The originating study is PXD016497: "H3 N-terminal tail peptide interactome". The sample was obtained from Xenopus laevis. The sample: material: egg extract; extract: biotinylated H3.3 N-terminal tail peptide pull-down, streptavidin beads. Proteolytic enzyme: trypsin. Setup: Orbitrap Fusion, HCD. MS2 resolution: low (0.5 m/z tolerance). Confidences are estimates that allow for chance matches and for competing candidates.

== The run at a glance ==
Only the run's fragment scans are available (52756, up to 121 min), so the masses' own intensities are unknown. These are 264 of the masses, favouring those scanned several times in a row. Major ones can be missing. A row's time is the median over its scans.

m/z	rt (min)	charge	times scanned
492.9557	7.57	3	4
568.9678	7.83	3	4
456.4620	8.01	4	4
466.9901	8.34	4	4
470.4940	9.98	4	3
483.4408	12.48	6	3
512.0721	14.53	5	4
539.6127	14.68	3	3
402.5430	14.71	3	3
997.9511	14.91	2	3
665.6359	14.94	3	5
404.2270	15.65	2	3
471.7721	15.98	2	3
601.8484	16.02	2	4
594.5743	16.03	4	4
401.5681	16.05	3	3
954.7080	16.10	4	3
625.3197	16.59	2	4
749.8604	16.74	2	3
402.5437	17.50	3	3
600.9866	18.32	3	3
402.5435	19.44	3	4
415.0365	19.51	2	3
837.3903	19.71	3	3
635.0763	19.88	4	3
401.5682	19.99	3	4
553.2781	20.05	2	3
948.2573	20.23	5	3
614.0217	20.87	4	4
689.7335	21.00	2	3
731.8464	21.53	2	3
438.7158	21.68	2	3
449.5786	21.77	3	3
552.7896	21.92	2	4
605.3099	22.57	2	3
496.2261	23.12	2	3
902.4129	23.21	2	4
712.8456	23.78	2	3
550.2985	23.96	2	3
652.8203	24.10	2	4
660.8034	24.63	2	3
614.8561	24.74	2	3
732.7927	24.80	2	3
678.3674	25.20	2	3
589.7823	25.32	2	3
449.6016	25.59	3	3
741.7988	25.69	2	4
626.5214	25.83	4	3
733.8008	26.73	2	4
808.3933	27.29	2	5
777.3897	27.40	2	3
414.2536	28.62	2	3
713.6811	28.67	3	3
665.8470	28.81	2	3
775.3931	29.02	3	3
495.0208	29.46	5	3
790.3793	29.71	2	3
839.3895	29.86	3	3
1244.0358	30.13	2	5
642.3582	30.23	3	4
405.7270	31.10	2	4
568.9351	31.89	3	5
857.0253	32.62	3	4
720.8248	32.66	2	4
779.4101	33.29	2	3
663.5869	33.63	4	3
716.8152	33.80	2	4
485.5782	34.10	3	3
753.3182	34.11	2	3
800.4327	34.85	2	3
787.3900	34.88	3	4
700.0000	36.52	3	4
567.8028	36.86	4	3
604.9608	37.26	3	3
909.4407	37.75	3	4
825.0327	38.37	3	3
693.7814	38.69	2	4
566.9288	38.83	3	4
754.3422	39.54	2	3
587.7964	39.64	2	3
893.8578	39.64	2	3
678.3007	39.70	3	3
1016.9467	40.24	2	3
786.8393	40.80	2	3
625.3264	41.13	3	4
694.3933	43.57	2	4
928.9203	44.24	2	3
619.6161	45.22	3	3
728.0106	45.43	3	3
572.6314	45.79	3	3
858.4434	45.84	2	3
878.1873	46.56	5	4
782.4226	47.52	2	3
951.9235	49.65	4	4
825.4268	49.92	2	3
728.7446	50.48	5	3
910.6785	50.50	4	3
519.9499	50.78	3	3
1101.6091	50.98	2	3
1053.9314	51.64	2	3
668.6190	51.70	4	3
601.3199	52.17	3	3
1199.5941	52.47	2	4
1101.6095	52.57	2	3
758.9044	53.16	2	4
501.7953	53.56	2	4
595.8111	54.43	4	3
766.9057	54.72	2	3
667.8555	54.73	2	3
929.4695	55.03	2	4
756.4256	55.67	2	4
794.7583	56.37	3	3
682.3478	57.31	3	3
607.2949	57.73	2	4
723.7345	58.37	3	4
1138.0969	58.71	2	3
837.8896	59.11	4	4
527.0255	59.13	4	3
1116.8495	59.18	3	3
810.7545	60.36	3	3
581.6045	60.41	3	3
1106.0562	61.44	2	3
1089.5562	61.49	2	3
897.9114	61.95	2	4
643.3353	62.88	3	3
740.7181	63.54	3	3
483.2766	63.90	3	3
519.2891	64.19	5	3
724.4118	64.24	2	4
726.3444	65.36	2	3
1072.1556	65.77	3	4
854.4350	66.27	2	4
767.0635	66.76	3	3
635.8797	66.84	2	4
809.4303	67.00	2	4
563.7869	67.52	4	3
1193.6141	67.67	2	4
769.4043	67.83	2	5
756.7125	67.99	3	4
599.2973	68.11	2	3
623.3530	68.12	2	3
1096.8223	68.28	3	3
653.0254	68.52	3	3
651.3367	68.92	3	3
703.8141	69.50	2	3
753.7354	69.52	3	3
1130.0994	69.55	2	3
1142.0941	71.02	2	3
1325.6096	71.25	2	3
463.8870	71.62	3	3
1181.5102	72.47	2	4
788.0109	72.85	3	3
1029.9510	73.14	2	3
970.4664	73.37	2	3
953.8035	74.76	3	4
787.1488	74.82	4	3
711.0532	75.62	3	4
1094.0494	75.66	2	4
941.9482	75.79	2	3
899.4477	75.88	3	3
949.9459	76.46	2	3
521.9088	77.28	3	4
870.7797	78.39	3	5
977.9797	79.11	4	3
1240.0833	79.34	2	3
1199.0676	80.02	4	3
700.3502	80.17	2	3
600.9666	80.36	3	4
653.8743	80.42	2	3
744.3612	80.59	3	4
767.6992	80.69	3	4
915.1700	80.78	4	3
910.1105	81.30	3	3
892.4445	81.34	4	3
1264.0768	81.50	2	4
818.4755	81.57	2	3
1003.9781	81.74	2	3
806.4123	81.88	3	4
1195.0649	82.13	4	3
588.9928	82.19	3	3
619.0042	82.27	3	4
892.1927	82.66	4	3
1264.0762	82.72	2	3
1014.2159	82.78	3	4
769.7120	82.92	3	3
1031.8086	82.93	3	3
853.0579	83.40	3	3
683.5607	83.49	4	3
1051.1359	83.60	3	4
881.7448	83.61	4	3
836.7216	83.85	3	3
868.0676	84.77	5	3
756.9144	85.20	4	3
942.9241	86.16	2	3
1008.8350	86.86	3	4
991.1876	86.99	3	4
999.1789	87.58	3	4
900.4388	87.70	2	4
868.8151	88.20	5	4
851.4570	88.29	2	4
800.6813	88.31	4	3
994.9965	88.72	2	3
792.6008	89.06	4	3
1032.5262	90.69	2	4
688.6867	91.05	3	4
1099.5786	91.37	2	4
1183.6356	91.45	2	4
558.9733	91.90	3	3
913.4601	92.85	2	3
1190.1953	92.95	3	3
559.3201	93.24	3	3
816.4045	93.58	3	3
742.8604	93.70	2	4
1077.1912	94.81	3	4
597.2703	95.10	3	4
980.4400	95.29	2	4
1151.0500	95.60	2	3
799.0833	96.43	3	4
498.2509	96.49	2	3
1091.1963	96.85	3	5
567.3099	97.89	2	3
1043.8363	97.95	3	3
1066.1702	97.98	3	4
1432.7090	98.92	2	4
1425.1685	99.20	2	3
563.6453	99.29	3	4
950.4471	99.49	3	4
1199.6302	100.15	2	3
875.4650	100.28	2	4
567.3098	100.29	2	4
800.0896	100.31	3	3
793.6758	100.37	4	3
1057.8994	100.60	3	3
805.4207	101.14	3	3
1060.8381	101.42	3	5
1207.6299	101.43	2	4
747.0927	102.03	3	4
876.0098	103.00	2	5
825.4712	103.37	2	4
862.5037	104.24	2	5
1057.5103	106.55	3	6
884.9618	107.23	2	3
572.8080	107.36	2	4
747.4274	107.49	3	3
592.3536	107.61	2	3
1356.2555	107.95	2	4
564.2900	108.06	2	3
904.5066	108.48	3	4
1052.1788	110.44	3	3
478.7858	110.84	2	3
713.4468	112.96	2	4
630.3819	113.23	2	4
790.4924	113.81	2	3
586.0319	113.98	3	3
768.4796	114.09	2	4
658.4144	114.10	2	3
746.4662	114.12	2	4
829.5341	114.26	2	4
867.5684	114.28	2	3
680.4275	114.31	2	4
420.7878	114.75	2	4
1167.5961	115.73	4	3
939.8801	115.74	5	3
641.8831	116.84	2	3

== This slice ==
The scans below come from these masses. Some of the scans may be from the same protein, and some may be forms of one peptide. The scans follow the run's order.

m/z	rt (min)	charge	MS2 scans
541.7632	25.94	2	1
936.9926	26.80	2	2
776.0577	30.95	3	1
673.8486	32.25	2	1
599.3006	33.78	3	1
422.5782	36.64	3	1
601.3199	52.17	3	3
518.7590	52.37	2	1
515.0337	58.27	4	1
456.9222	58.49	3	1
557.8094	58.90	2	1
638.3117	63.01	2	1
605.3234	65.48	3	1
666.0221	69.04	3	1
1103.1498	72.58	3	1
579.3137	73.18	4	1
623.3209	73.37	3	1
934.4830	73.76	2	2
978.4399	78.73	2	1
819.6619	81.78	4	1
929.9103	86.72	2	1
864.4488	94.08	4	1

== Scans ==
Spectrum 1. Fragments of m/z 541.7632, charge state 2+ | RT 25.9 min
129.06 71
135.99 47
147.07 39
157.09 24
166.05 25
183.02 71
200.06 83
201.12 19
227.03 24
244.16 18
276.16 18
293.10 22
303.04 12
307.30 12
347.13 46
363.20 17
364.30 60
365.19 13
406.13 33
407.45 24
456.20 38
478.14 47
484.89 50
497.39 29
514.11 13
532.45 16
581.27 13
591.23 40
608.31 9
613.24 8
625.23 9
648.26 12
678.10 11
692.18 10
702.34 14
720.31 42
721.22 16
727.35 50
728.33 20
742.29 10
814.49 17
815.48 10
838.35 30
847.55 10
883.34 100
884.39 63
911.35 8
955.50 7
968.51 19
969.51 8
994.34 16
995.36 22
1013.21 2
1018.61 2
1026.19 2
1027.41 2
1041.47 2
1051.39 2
Candidate sequences:
* AQYELMAEK | 99%
Protein: Keratin, type I cytoskeletal 19 (XELAEV_18045881mg, A0A974BS38) (or a close relative)
Fragment matches: y(1)-H2O 129.06; Y immonium 135.99; y(1) 147.07; b(2)-NH3 183.02; b(2) 200.06; y(2) 276.16; y(3) 347.13; b(3) 363.20; y(4) 478.14; y(5) 591.23; y(6)-H2O 702.34; y(6) 720.31; y(6) 13C 721.22; y(7) 883.34; y(7) 13C 884.39

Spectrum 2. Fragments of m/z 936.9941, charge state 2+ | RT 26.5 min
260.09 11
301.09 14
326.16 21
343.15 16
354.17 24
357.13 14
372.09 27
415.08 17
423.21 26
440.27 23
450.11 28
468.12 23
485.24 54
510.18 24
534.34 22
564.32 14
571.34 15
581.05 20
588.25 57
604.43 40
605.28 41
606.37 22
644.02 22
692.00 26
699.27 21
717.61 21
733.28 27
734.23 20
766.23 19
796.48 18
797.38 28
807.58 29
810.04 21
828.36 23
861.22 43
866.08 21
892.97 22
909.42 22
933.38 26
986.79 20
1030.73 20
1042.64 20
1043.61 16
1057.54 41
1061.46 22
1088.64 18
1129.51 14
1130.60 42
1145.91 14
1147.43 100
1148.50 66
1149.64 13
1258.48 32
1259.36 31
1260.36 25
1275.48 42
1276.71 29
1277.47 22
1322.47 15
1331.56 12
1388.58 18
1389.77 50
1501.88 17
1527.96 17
Candidate sequences:
* AATQLLQSQAQQAGTQTK | 99%
Protein: Septin 11 S homeolog isoform X1 (septin11.S, A0A8J1LQ52)
Fragment matches: b(4)-H2O 354.17; b(4) 372.09; b(5)-NH3 468.12; b(5) 485.24; y(5) 534.34; y(6)-NH3 588.25; y(6) 605.28; y(6) 13C 606.37; y(7) 733.28; y(8) 861.22; y(16)(2+) 866.08; y(11)-H2O 1129.51; y(11) 1147.43; y(11) 13C 1148.50; y(12)-NH3 1258.48; y(12)-NH3 13C 1259.36; y(12) 1275.48; y(13) 1388.58

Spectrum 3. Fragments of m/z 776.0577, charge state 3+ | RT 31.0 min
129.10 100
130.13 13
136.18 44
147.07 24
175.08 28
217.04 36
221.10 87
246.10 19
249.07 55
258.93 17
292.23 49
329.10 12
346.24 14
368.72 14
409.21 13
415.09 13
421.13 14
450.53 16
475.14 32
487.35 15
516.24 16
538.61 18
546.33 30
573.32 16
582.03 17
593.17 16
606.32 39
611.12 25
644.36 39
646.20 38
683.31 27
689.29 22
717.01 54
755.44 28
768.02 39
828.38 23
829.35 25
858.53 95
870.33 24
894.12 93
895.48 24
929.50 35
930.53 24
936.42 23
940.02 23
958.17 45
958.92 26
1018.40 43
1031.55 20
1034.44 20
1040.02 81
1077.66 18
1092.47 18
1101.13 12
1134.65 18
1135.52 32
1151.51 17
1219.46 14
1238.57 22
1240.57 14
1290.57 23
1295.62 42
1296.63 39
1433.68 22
Candidate sequences:
* TFYKAPSVHGGYGGQGISVSSAR | 99%
Protein: Keratin, type I cytoskeletal 19 (XELAEV_18045881mg, A0A974BS38) (or a close relative)
Fragment matches: Y immonium 136.18; y(1) 175.08; a(2) 221.10; y(2) 246.10; b(2) 249.07; b(14)(3+) 475.14; b(9)(2+) 516.24; b(11)(2+) 573.32; y(6) 606.32; b(13)(2+) 683.31; y(15)(2+) 717.01; y(18)(2+) 858.53; y(19)(2+) 894.12; b(18)-H2O(2+) 895.48; y(20)(2+) 958.17; y(11) 1018.40; b(9) 1031.55; y(21)(2+) 1040.02; y(13) 1238.57; b(12)-H2O 1290.57; y(14) 1295.62; y(14) 13C 1296.63

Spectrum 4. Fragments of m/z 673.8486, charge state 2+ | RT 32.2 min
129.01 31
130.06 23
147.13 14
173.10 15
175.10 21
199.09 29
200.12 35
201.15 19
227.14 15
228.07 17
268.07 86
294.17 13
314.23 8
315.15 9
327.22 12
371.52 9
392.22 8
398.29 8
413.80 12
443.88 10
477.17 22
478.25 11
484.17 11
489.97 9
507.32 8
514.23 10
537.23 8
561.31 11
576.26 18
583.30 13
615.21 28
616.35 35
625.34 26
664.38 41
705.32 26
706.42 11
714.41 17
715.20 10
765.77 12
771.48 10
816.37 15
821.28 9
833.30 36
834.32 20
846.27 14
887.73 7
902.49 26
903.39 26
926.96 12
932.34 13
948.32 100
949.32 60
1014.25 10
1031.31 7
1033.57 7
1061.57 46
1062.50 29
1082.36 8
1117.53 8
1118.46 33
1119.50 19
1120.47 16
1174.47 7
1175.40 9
Candidate sequences:
* ATLIDQEVSNTR | 99%
Protein: Splicing factor 3B subunit 2 isoform X1 (sf3b2.S, A0A8J0V556)
Fragment matches: b(2) 173.10; y(1) 175.10; b(3)-H2O 268.07; y(4) 477.17; b(5) 514.23; y(5) 576.26; b(6)-NH3 625.34; prec-H2O(2+) 664.38; y(6) 705.32; y(6) 13C 706.42; b(7) 771.48; y(7)-NH3 816.37; y(7) 833.30; y(7) 13C 834.32; y(8) 948.32; y(8) 13C 949.32; y(9) 1061.57; y(9) 13C 1062.50; y(10) 1174.47

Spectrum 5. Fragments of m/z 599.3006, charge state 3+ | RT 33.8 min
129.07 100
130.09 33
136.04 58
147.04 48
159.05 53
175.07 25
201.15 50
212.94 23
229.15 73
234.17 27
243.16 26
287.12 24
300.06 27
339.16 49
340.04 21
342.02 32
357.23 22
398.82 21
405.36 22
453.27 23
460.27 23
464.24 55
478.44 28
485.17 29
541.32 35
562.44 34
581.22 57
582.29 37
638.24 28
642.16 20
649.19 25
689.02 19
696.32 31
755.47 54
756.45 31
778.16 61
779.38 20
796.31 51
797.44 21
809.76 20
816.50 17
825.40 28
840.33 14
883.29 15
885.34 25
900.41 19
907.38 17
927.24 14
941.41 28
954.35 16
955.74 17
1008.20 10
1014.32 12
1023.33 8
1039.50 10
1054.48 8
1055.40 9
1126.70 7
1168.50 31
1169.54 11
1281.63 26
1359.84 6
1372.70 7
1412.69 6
Candidate sequences:
* TGQPMINLYTDKETGK | 99%
Protein: TATA-box binding protein associated factor 15 S homeolog isoform X1 (taf15.S, A0A1L8H831)
Fragment matches: y(1)-H2O 129.07; Y immonium 136.04; y(1) 147.04; b(2) 159.05; b(3) 287.12; y(6)(2+) 339.16; y(5) 562.44; y(13)(2+) 755.47; y(7) 778.16; b(15)-H2O(2+) 816.50; b(15)(2+) 825.40; y(8) 941.41; y(9) 1054.48; y(10) 1168.50; y(10) 13C 1169.54; y(11) 1281.63; y(12) 1412.69

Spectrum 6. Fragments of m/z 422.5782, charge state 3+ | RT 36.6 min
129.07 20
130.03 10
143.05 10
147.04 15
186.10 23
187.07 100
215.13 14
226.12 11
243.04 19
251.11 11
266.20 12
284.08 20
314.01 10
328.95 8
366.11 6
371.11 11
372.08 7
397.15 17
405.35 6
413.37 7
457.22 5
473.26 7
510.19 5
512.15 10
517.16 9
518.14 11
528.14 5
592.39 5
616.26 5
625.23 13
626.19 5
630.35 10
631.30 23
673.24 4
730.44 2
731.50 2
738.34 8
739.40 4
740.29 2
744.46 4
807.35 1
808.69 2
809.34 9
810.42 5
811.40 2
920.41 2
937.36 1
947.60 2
Candidate sequences:
* TINQALLDLHK | 99%
Protein: Ferritin (MGC53066, Q7ZWW3)
Fragment matches: y(1)-H2O 129.07; y(1) 147.04; a(2) 187.07; b(2) 215.13; y(2) 284.08; b(3) 328.95; y(3) 397.15; y(7)(2+) 405.35; b(4) 457.22; b(5)-H2O 510.19; y(4) 512.15; y(9)-H2O(2+) 517.16; b(5) 528.14; y(5) 625.23; y(5) 13C 626.19; y(6) 738.34; y(6) 13C 739.40; y(7) 809.34; y(7) 13C 810.42; y(8) 937.36

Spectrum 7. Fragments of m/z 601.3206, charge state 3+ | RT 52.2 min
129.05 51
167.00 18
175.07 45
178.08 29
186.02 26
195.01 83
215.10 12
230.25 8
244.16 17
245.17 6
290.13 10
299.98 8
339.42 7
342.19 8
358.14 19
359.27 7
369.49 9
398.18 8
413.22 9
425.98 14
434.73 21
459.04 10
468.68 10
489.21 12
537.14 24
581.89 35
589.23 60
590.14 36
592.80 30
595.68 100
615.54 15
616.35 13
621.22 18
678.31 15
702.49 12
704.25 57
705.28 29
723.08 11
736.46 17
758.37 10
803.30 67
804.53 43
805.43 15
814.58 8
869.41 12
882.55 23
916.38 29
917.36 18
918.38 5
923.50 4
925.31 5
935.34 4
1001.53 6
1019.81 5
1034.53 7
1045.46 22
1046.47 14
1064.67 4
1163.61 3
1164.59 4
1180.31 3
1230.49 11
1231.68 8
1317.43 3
Candidate sequences:
* GHYTIGKEIVDSVLDR | 99%
Protein: Tubulin alpha chain (tubal3.2.L, A0A8J0UQF0)
Fragment matches: a(2) 167.00; y(1) 175.07; b(2) 195.01; b(4)(2+) 230.25; y(2) 290.13; b(3) 358.14; b(8)-H2O(2+) 434.73; b(4) or y(8)(2+) 459.04; y(5) 589.23; y(6) 704.25; y(6) 13C 705.28; y(13)(2+) 723.08; y(7) 803.30; b(15)(2+) 814.58; y(8) 916.38; y(8) 13C 917.36; y(9) 1045.46; y(9) 13C 1046.47; y(11) 1230.49; y(11) 13C 1231.68

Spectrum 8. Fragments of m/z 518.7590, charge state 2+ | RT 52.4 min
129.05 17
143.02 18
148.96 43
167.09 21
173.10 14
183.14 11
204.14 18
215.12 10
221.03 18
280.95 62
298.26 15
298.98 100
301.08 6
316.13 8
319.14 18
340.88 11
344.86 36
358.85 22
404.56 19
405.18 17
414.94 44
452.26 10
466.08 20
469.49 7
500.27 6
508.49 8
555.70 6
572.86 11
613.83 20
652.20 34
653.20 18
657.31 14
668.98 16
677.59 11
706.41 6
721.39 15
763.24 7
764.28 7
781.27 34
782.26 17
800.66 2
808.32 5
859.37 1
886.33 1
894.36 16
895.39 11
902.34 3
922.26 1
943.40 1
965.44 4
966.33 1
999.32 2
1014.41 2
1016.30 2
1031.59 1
Candidate sequences:
* AAIEWFDGK | 99%
Protein: TATA-box binding protein associated factor 15 S homeolog isoform X1 (taf15.S, A0A1L8H831)
Fragment matches: y(1)-H2O 129.05; b(2) 143.02; y(2) 204.14; y(3)-H2O 301.08; y(3) 319.14; y(4) 466.08; y(5) 652.20; y(5) 13C 653.20; y(6)-H2O 763.24; y(6)-NH3 764.28; y(6) 781.27; y(6) 13C 782.26; y(7) 894.36; y(7) 13C 895.39; y(8) 965.44; y(8) 13C 966.33

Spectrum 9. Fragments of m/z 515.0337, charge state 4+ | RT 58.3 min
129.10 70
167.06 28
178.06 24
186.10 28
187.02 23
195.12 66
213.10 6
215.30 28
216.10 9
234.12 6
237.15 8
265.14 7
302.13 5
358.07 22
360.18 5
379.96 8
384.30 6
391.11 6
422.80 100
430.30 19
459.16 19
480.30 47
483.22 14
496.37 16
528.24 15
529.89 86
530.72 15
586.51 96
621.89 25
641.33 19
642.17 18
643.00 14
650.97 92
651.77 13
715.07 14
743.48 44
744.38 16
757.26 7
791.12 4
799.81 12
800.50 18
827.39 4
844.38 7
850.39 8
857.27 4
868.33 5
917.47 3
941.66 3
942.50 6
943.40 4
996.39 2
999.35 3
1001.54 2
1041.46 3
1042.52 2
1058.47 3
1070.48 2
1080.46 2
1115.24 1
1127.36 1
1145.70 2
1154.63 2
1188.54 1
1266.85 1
Relative to scan 7, this peptide measures about 255.17 Da heavier. Shared peaks include scan 7's b(2) and b(3). Shifted by that mass, divided by the ion's charge: that scan's y(1) to 430.30 (y(3) here), y(5) to 844.38 (y(7) here), y(7) to 1058.47 (y(9) here), y(13)(2+) to 850.39 (y(15)(2+) here).
Candidate sequences:
* GHYTIGKEIVDSVLDRVR | 99%
Protein: Tubulin alpha chain (tubal3.2.L, A0A8J0UQF0)
Fragment matches: a(2) 167.06; b(2) 195.12; b(3) 358.07; y(7)(2+) 422.80; y(3) 430.30; b(4) 459.16; y(8)(2+) 480.30; y(13)(3+) 496.37; y(9)(2+) 529.89; y(10)(2+) 586.51; y(16)(3+) 621.89; y(5)-NH3 641.33; y(11)(2+) or b(12)(2+) 650.97; y(12)(2+) 715.07; y(13)(2+) 743.48; y(14)-H2O(2+) 791.12; y(14)(2+) 799.81; y(7)-NH3 827.39; y(7) 844.38; y(15)(2+) 850.39; b(8)-H2O 868.33; b(9) 999.35; y(9) 1058.47

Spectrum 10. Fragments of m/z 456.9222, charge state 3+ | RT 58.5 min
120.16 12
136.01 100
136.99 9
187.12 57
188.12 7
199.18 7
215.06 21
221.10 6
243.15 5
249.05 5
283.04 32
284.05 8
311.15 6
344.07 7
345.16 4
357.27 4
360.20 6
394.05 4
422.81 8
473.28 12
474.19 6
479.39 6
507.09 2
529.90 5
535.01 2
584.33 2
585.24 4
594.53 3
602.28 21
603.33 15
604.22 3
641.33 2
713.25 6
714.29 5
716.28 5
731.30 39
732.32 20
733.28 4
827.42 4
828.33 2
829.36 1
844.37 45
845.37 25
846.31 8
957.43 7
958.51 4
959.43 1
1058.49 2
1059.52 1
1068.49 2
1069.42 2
Candidate sequences:
* YFTIIEELRGK | 99%
Protein: Keratin, type I cytoskeletal 19 (XELAEV_18045881mg, A0A974BS38) (or a close relative)
Fragment matches: F immonium 120.16; Y immonium 136.01; y(2)-NH3 187.12; a(2) 283.04; b(2) 311.15; y(6)-H2O(2+) 357.27; y(3) 360.20; b(3)-H2O 394.05; y(7)(2+) 422.81; y(4) 473.28; y(8)(2+) 479.39; y(9)(2+) 529.90; y(5)-H2O 584.33; y(5)-NH3 585.24; y(5) 602.28; y(6) 731.30; y(6) 13C 732.32; y(7)-NH3 827.42; y(7)-NH3 13C 828.33; y(7) 844.37; y(7) 13C 845.37; y(8) 957.43; y(8) 13C 958.51; y(9) 1058.49; y(9) 13C 1059.52

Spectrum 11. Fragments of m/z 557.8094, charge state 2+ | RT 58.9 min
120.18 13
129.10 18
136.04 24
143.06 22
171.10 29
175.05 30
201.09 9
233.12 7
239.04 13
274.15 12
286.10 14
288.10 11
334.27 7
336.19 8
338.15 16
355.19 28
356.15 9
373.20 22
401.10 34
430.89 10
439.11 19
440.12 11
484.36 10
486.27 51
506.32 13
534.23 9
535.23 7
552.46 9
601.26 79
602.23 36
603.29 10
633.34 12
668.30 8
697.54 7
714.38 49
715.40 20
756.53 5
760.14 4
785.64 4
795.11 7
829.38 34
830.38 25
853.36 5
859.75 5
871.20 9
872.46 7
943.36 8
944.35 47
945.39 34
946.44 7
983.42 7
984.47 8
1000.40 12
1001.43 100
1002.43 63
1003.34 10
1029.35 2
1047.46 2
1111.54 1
Candidate sequences:
* LGDDIDLVVR | 99%
Protein: Eukaryotic translation initiation factor 3 subunit D (eif3d, Q7ZTM9)
Fragment matches: a(2) 143.06; b(2) 171.10; y(1) 175.05; y(2) 274.15; b(3) 286.10; y(3)-H2O 355.19; y(3) 373.20; b(4) 401.10; y(4) 486.27; y(5) 601.26; y(5) 13C 602.23; y(6) 714.38; y(6) 13C 715.40; y(7) 829.38; y(8) 944.35; y(8) 13C 945.39; y(9)-H2O 983.42; y(9)-NH3 984.47; y(9) 1001.43; y(9) 13C 1002.43

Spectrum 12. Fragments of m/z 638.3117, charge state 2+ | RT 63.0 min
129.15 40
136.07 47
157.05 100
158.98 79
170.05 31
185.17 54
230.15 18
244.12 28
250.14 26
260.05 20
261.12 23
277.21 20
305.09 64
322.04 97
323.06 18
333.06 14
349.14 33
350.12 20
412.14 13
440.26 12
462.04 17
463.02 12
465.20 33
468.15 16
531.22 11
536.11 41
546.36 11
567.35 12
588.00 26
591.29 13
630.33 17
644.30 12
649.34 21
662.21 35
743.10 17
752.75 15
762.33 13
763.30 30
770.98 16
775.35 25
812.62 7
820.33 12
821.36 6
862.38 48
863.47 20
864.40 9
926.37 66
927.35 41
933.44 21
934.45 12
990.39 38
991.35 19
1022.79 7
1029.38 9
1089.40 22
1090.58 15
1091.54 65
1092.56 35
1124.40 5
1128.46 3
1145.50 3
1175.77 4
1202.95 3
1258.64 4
Candidate sequences:
* WYYNIAGFNK | 99%
Protein: Cytochrome b-c1 complex subunit 7 (uqcrb.S, Q66L10)
Fragment matches: Y immonium 136.07; y(2)-NH3 244.12; y(2) 261.12; a(2) 322.04; b(2)-NH3 333.06; y(4) 465.20; y(5) 536.11; y(6) 649.34; y(7) 763.30; y(8) 926.37; y(8) 13C 927.35; y(9) 1089.40; y(9) 13C 1090.58

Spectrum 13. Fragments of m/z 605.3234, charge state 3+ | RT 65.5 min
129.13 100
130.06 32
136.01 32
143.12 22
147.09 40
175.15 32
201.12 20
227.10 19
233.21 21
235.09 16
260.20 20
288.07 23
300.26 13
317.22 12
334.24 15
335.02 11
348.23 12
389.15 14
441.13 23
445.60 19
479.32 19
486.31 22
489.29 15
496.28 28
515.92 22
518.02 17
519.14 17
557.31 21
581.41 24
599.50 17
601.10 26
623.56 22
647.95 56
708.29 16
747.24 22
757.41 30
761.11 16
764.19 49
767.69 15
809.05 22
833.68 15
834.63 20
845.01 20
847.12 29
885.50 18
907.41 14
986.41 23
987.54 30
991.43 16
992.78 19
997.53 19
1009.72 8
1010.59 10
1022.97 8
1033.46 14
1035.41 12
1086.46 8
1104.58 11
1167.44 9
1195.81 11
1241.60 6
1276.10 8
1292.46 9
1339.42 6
Candidate sequences:
* SSITMVGFPHVTAPELK | 99%
Protein: Serine/threonine-protein kinase 31 isoform X1 (stk31.L, A0A8J1KX74)
Fragment matches: y(1)-H2O 129.13; y(1) 147.09; b(2) 175.15; y(2) 260.20; b(3) 288.07; b(4) or y(3) 389.15; y(4) 486.31; y(9)(2+) 496.28; y(5) 557.31; prec-H2O(3+) 599.50; y(12)(2+) 647.95; y(7) 757.41; y(14)(2+) 764.19; b(16)(2+) 834.63; y(9) 991.43

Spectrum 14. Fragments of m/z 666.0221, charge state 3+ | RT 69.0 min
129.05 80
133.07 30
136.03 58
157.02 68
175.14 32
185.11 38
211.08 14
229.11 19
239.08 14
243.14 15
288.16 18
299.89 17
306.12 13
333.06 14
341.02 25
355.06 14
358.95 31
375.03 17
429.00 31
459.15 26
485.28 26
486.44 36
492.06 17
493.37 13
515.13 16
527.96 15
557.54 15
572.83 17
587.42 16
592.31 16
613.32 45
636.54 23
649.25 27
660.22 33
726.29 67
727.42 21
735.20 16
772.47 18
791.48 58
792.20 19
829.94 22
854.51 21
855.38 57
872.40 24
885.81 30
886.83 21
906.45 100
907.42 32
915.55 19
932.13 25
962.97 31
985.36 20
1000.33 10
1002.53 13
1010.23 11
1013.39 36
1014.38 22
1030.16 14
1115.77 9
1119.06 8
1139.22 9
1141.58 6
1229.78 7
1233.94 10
Candidate sequences:
* ALDDIRESIKELQFYR | 99%
Protein: Oligoribonuclease, mitochondrial (LOC496097, Q5PPS2)
Fragment matches: Y immonium 136.03; a(2) or y(1)-H2O 157.02; y(1) 175.14; b(2) 185.11; y(3)(2+) 243.14; y(3) 485.28; y(12)(3+) 527.96; y(9)(2+) 592.31; y(4) 613.32; prec-H2O(3+) 660.22; y(5) 726.29; y(5) 13C 727.42; y(11)(2+) 735.20; y(12)(2+) 791.48; b(14)(2+) 829.94; y(6) 855.38; y(14)(2+) 906.45; y(15)(2+) 962.97; b(9) 1013.39; b(9) 13C 1014.38; b(10) 1141.58

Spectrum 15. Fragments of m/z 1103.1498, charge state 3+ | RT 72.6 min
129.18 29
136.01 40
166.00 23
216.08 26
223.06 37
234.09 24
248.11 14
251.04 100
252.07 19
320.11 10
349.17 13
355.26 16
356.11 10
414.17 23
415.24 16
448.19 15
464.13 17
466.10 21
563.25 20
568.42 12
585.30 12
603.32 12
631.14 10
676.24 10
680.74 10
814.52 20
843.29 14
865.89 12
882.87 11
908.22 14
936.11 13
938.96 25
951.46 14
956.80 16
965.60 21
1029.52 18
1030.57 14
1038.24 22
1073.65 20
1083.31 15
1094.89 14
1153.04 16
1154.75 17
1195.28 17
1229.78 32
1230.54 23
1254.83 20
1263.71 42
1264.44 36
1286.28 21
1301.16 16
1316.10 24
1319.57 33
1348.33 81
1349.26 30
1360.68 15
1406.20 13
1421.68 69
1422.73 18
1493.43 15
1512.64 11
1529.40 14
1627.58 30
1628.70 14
Candidate sequences:
* YSSQFGGGSQYAYFHDEDETSFQLVDTTK | 99%
Protein: Eukaryotic translation initiation factor 3 subunit D (eif3d, Q7ZTM9)
Fragment matches: Y immonium 136.01; a(2) 223.06; y(2) 248.11; b(2) 251.04; b(3)-H2O 320.11; y(3) 349.17; b(4)-H2O 448.19; y(4) 464.13; b(4) 466.10; y(5) 563.25; y(6) 676.24; y(14)(2+) 814.52; a(9) 843.29; y(15)(2+) 882.87; y(8) 951.46; y(16)(2+) 956.80; y(17)(2+) 1038.24; y(18)(2+) 1073.65; y(23)(2+) 1319.57; y(24)(2+) 1348.33; y(25)(2+) 1421.68; y(13) 1512.64; y(27)(2+) 1529.40; y(14) 1627.58; y(14) 13C 1628.70

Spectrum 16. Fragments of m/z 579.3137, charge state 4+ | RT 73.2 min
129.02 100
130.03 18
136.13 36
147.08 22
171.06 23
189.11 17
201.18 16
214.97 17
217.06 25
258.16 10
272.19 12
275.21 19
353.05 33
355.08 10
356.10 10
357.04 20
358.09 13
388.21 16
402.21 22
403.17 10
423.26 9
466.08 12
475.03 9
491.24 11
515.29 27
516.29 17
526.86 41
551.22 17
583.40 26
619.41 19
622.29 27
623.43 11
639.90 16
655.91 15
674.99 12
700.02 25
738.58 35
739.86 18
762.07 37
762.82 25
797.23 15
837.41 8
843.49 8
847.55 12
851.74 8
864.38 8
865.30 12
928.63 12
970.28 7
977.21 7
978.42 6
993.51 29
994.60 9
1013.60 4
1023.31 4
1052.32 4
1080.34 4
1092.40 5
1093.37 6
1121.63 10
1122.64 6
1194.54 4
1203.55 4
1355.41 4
Candidate sequences:
* TDLEHQIENLKEELAYLKK | 99%
Protein: Keratin, type I cytoskeletal 19 (XELAEV_18045881mg, A0A974BS38) (or a close relative)
Fragment matches: y(1)-H2O 129.02; Y immonium 136.13; y(1) 147.08; a(2) 189.11; b(2) 217.06; y(2)-NH3 258.16; y(2) 275.21; y(3) 388.21; y(4) 551.22; y(15)(3+) 619.41; y(5) 622.29; y(5) 13C 623.43; y(11)(2+) 674.99; y(17)(3+) 700.02; y(18)(3+) 738.58; y(12)(2+) 739.86; b(7) 837.41; y(7) 864.38; y(15)(2+) 928.63; y(8) 993.51; y(8) 13C 994.60; b(9) 1080.34; y(9) 1121.63; y(9) 13C 1122.64

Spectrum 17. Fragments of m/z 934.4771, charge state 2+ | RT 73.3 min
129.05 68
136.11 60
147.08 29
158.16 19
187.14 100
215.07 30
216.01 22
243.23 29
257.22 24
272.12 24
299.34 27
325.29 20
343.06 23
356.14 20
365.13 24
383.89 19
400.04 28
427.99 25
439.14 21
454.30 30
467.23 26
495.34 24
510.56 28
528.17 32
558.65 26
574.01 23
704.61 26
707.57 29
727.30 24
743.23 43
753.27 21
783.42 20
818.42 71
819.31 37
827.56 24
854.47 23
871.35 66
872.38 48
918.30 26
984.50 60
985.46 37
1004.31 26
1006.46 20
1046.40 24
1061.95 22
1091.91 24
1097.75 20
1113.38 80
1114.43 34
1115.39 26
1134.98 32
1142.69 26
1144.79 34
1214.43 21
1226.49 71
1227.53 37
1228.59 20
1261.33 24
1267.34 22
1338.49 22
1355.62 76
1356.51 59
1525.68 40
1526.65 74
Candidate sequences:
* TIQGLEIELQSQYSMK | 99%
Protein: Keratin, type I cytoskeletal 19 (XELAEV_18045881mg, A0A974BS38) (or a close relative)
Fragment matches: y(1)-H2O 129.05; Y immonium 136.11; y(1) 147.08; a(2) 187.14; b(2) 215.07; b(3) 343.06; y(3) 365.13; b(4) 400.04; b(5)-H2O 495.34; y(4) 528.17; a(7) 727.30; y(6) 743.23; y(14)(2+) 827.56; y(7) 871.35; y(8) 984.50; y(8) 13C 985.46; y(9) 1113.38; y(9) 13C 1114.43; y(10) 1226.49; y(10) 13C 1227.53; y(11)-NH3 1338.49; y(11) 1355.62; y(11) 13C 1356.51; y(13) 1525.68

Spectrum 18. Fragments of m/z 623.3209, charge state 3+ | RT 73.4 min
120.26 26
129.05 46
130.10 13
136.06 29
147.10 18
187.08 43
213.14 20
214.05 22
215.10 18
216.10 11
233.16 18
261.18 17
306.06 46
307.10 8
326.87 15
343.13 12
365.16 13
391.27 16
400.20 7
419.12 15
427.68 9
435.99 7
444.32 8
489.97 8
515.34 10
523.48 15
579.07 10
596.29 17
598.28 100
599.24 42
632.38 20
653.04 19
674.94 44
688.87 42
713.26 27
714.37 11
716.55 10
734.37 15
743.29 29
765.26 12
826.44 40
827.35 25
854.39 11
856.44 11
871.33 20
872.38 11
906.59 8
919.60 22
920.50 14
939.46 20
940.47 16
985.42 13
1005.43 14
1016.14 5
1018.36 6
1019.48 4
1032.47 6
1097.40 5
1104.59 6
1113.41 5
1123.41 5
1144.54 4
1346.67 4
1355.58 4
The same neutral mass as scan 17, at another charge and at about the same time. The peaks in common include scan 17's b(3), b(4), y(1), y(3), y(6), y(7), y(9) and y(11).
Candidate sequences:
* TIQGLEIELQSQYSMK | 99%
Protein: Keratin, type I cytoskeletal 19 (XELAEV_18045881mg, A0A974BS38) (or a close relative)
Fragment matches: y(1)-H2O 129.05; Y immonium 136.06; y(1) 147.10; a(2) 187.08; y(2)-NH3 261.18; b(3) 343.13; y(3) 365.16; b(4) 400.20; y(7)(2+) 435.99; y(6) 743.29; y(7)-NH3 854.39; y(7) 871.33; y(7) 13C 872.38; y(9) 1113.41; y(11) 1355.58

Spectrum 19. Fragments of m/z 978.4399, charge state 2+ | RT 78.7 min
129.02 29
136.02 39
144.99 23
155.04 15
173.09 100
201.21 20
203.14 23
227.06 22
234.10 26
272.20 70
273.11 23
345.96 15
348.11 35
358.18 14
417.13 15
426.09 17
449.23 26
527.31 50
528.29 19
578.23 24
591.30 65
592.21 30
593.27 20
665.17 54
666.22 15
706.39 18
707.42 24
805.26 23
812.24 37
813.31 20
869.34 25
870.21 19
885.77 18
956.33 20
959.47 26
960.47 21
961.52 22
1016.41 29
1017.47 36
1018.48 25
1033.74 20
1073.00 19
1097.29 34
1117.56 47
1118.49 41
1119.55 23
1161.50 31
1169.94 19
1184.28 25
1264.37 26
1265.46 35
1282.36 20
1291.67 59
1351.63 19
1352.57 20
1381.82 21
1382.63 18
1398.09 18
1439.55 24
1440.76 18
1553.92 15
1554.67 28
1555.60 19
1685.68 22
Candidate sequences:
* TAVMDSSFGTFFSETGSGK | 99%
Protein: Tubulin alpha chain (tubal3.2.L, A0A8J0UQF0)
Fragment matches: y(1)-H2O 129.02; a(2) 144.99; b(2)-H2O 155.04; b(2) 173.09; b(3) 272.20; y(4) 348.11; y(5) 449.23; y(6) 578.23; y(7) 665.17; y(7) 13C 666.22; y(8) 812.24; y(8) 13C 813.31; y(9) 959.47; y(11) 1117.56; y(11) 13C 1118.49; y(12) 1264.37; b(12) 1291.67; y(13) 1351.63; y(13) 13C 1352.57; y(15) 1553.92

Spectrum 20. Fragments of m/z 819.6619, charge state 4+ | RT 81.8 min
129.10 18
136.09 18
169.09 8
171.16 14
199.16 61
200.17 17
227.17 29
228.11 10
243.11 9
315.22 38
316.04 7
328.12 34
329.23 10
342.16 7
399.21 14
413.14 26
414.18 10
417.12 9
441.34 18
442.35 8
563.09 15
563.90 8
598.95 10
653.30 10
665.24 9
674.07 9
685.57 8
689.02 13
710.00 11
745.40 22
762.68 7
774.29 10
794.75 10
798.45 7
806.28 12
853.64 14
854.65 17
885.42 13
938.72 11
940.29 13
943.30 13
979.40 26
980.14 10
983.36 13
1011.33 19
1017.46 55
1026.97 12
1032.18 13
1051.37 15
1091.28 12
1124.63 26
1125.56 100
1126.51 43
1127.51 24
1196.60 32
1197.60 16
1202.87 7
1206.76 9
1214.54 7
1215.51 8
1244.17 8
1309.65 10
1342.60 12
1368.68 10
Candidate sequences:
* LLLNNDNLLREGAAHAFAQYNMDQFTPAK | 90%
Protein: F-actin-capping protein subunit alpha-1 (capza1, P25229)
Fragment matches: y(1)-H2O 129.10; Y immonium 136.09; a(2) 199.16; b(2) 227.17; y(3) 315.22; b(6)(2+) 342.16; y(4)-NH3 or b(7)(2+) 399.21; y(5) 563.09; b(6)-H2O 665.24; b(14)-H2O(2+) 745.40; y(7) 806.28; y(27)(3+) 1017.46; y(9) 1051.37; y(10) 1214.54; y(11) 1342.60

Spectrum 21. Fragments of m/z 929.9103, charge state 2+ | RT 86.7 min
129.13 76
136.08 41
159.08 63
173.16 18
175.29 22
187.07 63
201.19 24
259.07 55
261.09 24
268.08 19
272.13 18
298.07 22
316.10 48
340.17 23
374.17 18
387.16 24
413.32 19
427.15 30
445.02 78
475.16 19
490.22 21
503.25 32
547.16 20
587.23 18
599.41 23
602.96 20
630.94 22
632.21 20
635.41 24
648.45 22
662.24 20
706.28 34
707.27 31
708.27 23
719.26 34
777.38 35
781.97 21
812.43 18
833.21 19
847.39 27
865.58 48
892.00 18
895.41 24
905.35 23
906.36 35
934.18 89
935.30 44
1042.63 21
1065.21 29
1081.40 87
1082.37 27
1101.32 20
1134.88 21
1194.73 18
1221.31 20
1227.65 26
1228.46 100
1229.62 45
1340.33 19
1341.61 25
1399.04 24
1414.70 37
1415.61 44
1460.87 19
Candidate sequences:
* DAEEWFFSQSEELNK | 99%
Protein: Keratin, type I cytoskeletal 19 (XELAEV_18045881mg, A0A974BS38) (or a close relative)
Fragment matches: y(1)-H2O 129.13; W immonium 159.08; b(2) 187.07; y(2) 261.09; b(3)-H2O 298.07; b(3) 316.10; y(3) 374.17; b(4)-H2O 427.15; b(4) 445.02; y(4) 503.25; b(5) 630.94; y(5) 632.21; y(6) 719.26; y(7) 847.39; y(8) 934.18; y(8) 13C 935.30; y(9) 1081.40; y(9) 13C 1082.37; b(10) 1227.65; y(10) 1228.46; y(10) 13C 1229.62; y(11) 1414.70

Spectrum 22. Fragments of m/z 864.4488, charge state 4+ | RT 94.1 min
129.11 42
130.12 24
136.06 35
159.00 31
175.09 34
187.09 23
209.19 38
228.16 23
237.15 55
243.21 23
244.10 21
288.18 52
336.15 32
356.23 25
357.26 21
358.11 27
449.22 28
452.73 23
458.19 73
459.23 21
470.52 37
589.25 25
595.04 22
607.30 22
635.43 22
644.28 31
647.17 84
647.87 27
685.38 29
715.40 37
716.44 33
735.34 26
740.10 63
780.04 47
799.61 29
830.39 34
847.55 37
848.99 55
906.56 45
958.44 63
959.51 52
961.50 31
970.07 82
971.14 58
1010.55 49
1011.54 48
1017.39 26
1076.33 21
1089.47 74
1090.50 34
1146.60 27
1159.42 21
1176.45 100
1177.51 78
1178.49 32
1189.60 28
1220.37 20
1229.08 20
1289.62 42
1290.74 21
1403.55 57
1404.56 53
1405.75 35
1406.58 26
Candidate sequences:
* HVVLGTQQFKPNEFANQINLSMENAWGILR | 99%
Protein: Eukaryotic translation initiation factor 3 subunit D (eif3d, Q7ZTM9)
Fragment matches: W immonium 159.00; y(1) 175.09; a(2) 209.19; b(2) 237.15; y(2) 288.18; b(3) 336.15; b(4) 449.22; y(4) 458.19; y(4) 13C 459.23; b(6)-H2O 589.25; b(6) 607.30; y(5) 644.28; b(17)(3+) 647.17; y(6) 715.40; b(7) 735.34; b(13)(2+) 740.10; b(15)(2+) 848.99; y(8) 958.44; b(17)(2+) 970.07; b(9) 1010.55; b(18)-H2O(2+) 1017.39; y(9) 1089.47; y(9) 13C 1090.50; y(20)(2+) or y(10)-NH3 1159.42; y(10) 1176.45; y(10) 13C 1177.51; y(11) 1289.62; y(11) 13C 1290.74; y(12) 1403.55; y(12) 13C 1404.56

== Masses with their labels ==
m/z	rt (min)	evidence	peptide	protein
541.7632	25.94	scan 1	AQYELMAEK	Keratin, type I cytoskeletal 19 (A0A974BS38) (or a close relative)
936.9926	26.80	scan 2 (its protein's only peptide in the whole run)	AATQLLQSQAQQAGTQTK	septin11.S (rests on one peptide)
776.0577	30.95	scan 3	TFYKAPSVHGGYGGQGISVSSAR	Keratin, type I cytoskeletal 19 (A0A974BS38) (or a close relative)
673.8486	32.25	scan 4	ATLIDQEVSNTR	sf3b2.S
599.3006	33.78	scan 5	TGQPMINLYTDKETGK	taf15.S
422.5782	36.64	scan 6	TINQALLDLHK	Ferritin (Q7ZWW3)
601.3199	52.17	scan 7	GHYTIGKEIVDSVLDR	tubal3.2.L
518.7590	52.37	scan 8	AAIEWFDGK	taf15.S
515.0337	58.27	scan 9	GHYTIGKEIVDSVLDRVR	tubal3.2.L
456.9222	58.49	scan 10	YFTIIEELRGK	Keratin, type I cytoskeletal 19 (A0A974BS38) (or a close relative)
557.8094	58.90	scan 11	LGDDIDLVVR	eif3d
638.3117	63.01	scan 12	WYYNIAGFNK	uqcrb.S
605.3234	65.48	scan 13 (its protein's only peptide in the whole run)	SSITMVGFPHVTAPELK	stk31.L (rests on one peptide)
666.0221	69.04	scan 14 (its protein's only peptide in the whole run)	ALDDIRESIKELQFYR	Oligoribonuclease, mitochondrial (Q5PPS2) (rests on one peptide)
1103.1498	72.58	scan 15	YSSQFGGGSQYAYFHDEDETSFQLVDTTK	eif3d
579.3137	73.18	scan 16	TDLEHQIENLKEELAYLKK	Keratin, type I cytoskeletal 19 (A0A974BS38) (or a close relative)
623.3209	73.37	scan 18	TIQGLEIELQSQYSMK	Keratin, type I cytoskeletal 19 (A0A974BS38) (or a close relative)
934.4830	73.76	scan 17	TIQGLEIELQSQYSMK	Keratin, type I cytoskeletal 19 (A0A974BS38) (or a close relative)
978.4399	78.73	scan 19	TAVMDSSFGTFFSETGSGK	tubal3.2.L
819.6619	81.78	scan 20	LLLNNDNLLREGAAHAFAQYNMDQFTPAK	capza1
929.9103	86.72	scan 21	DAEEWFFSQSEELNK	Keratin, type I cytoskeletal 19 (A0A974BS38) (or a close relative)
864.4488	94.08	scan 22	HVVLGTQQFKPNEFANQINLSMENAWGILR	eif3d

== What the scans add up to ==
- Scans 1, 3, 10, 16, 17, 18 and 21: 6 peptides of Keratin, type I cytoskeletal 19 (XELAEV_18045881mg, A0A974BS38). These scans cover residues 27-49, 174-184, 242-260, 298-306, 310-324 and 346-361 of its 434 residues.
- Scans 5 and 8: 2 peptides of TATA-box binding protein associated factor 15 S homeolog isoform X1 (taf15.S, A0A1L8H831). These scans cover residues 306-321 and 338-346 of its 483 residues.
- Scans 7, 9 and 19: 3 peptides of Tubulin alpha chain (tubal3.2.L, A0A8J0UQF0). These scans cover residues 41-59 and 105-122 of its 449 residues.
- Scans 11, 15 and 22: 3 peptides of Eukaryotic translation initiation factor 3 subunit D (eif3d, Q7ZTM9). These scans cover residues 59-87, 368-377 and 466-495 of its 550 residues.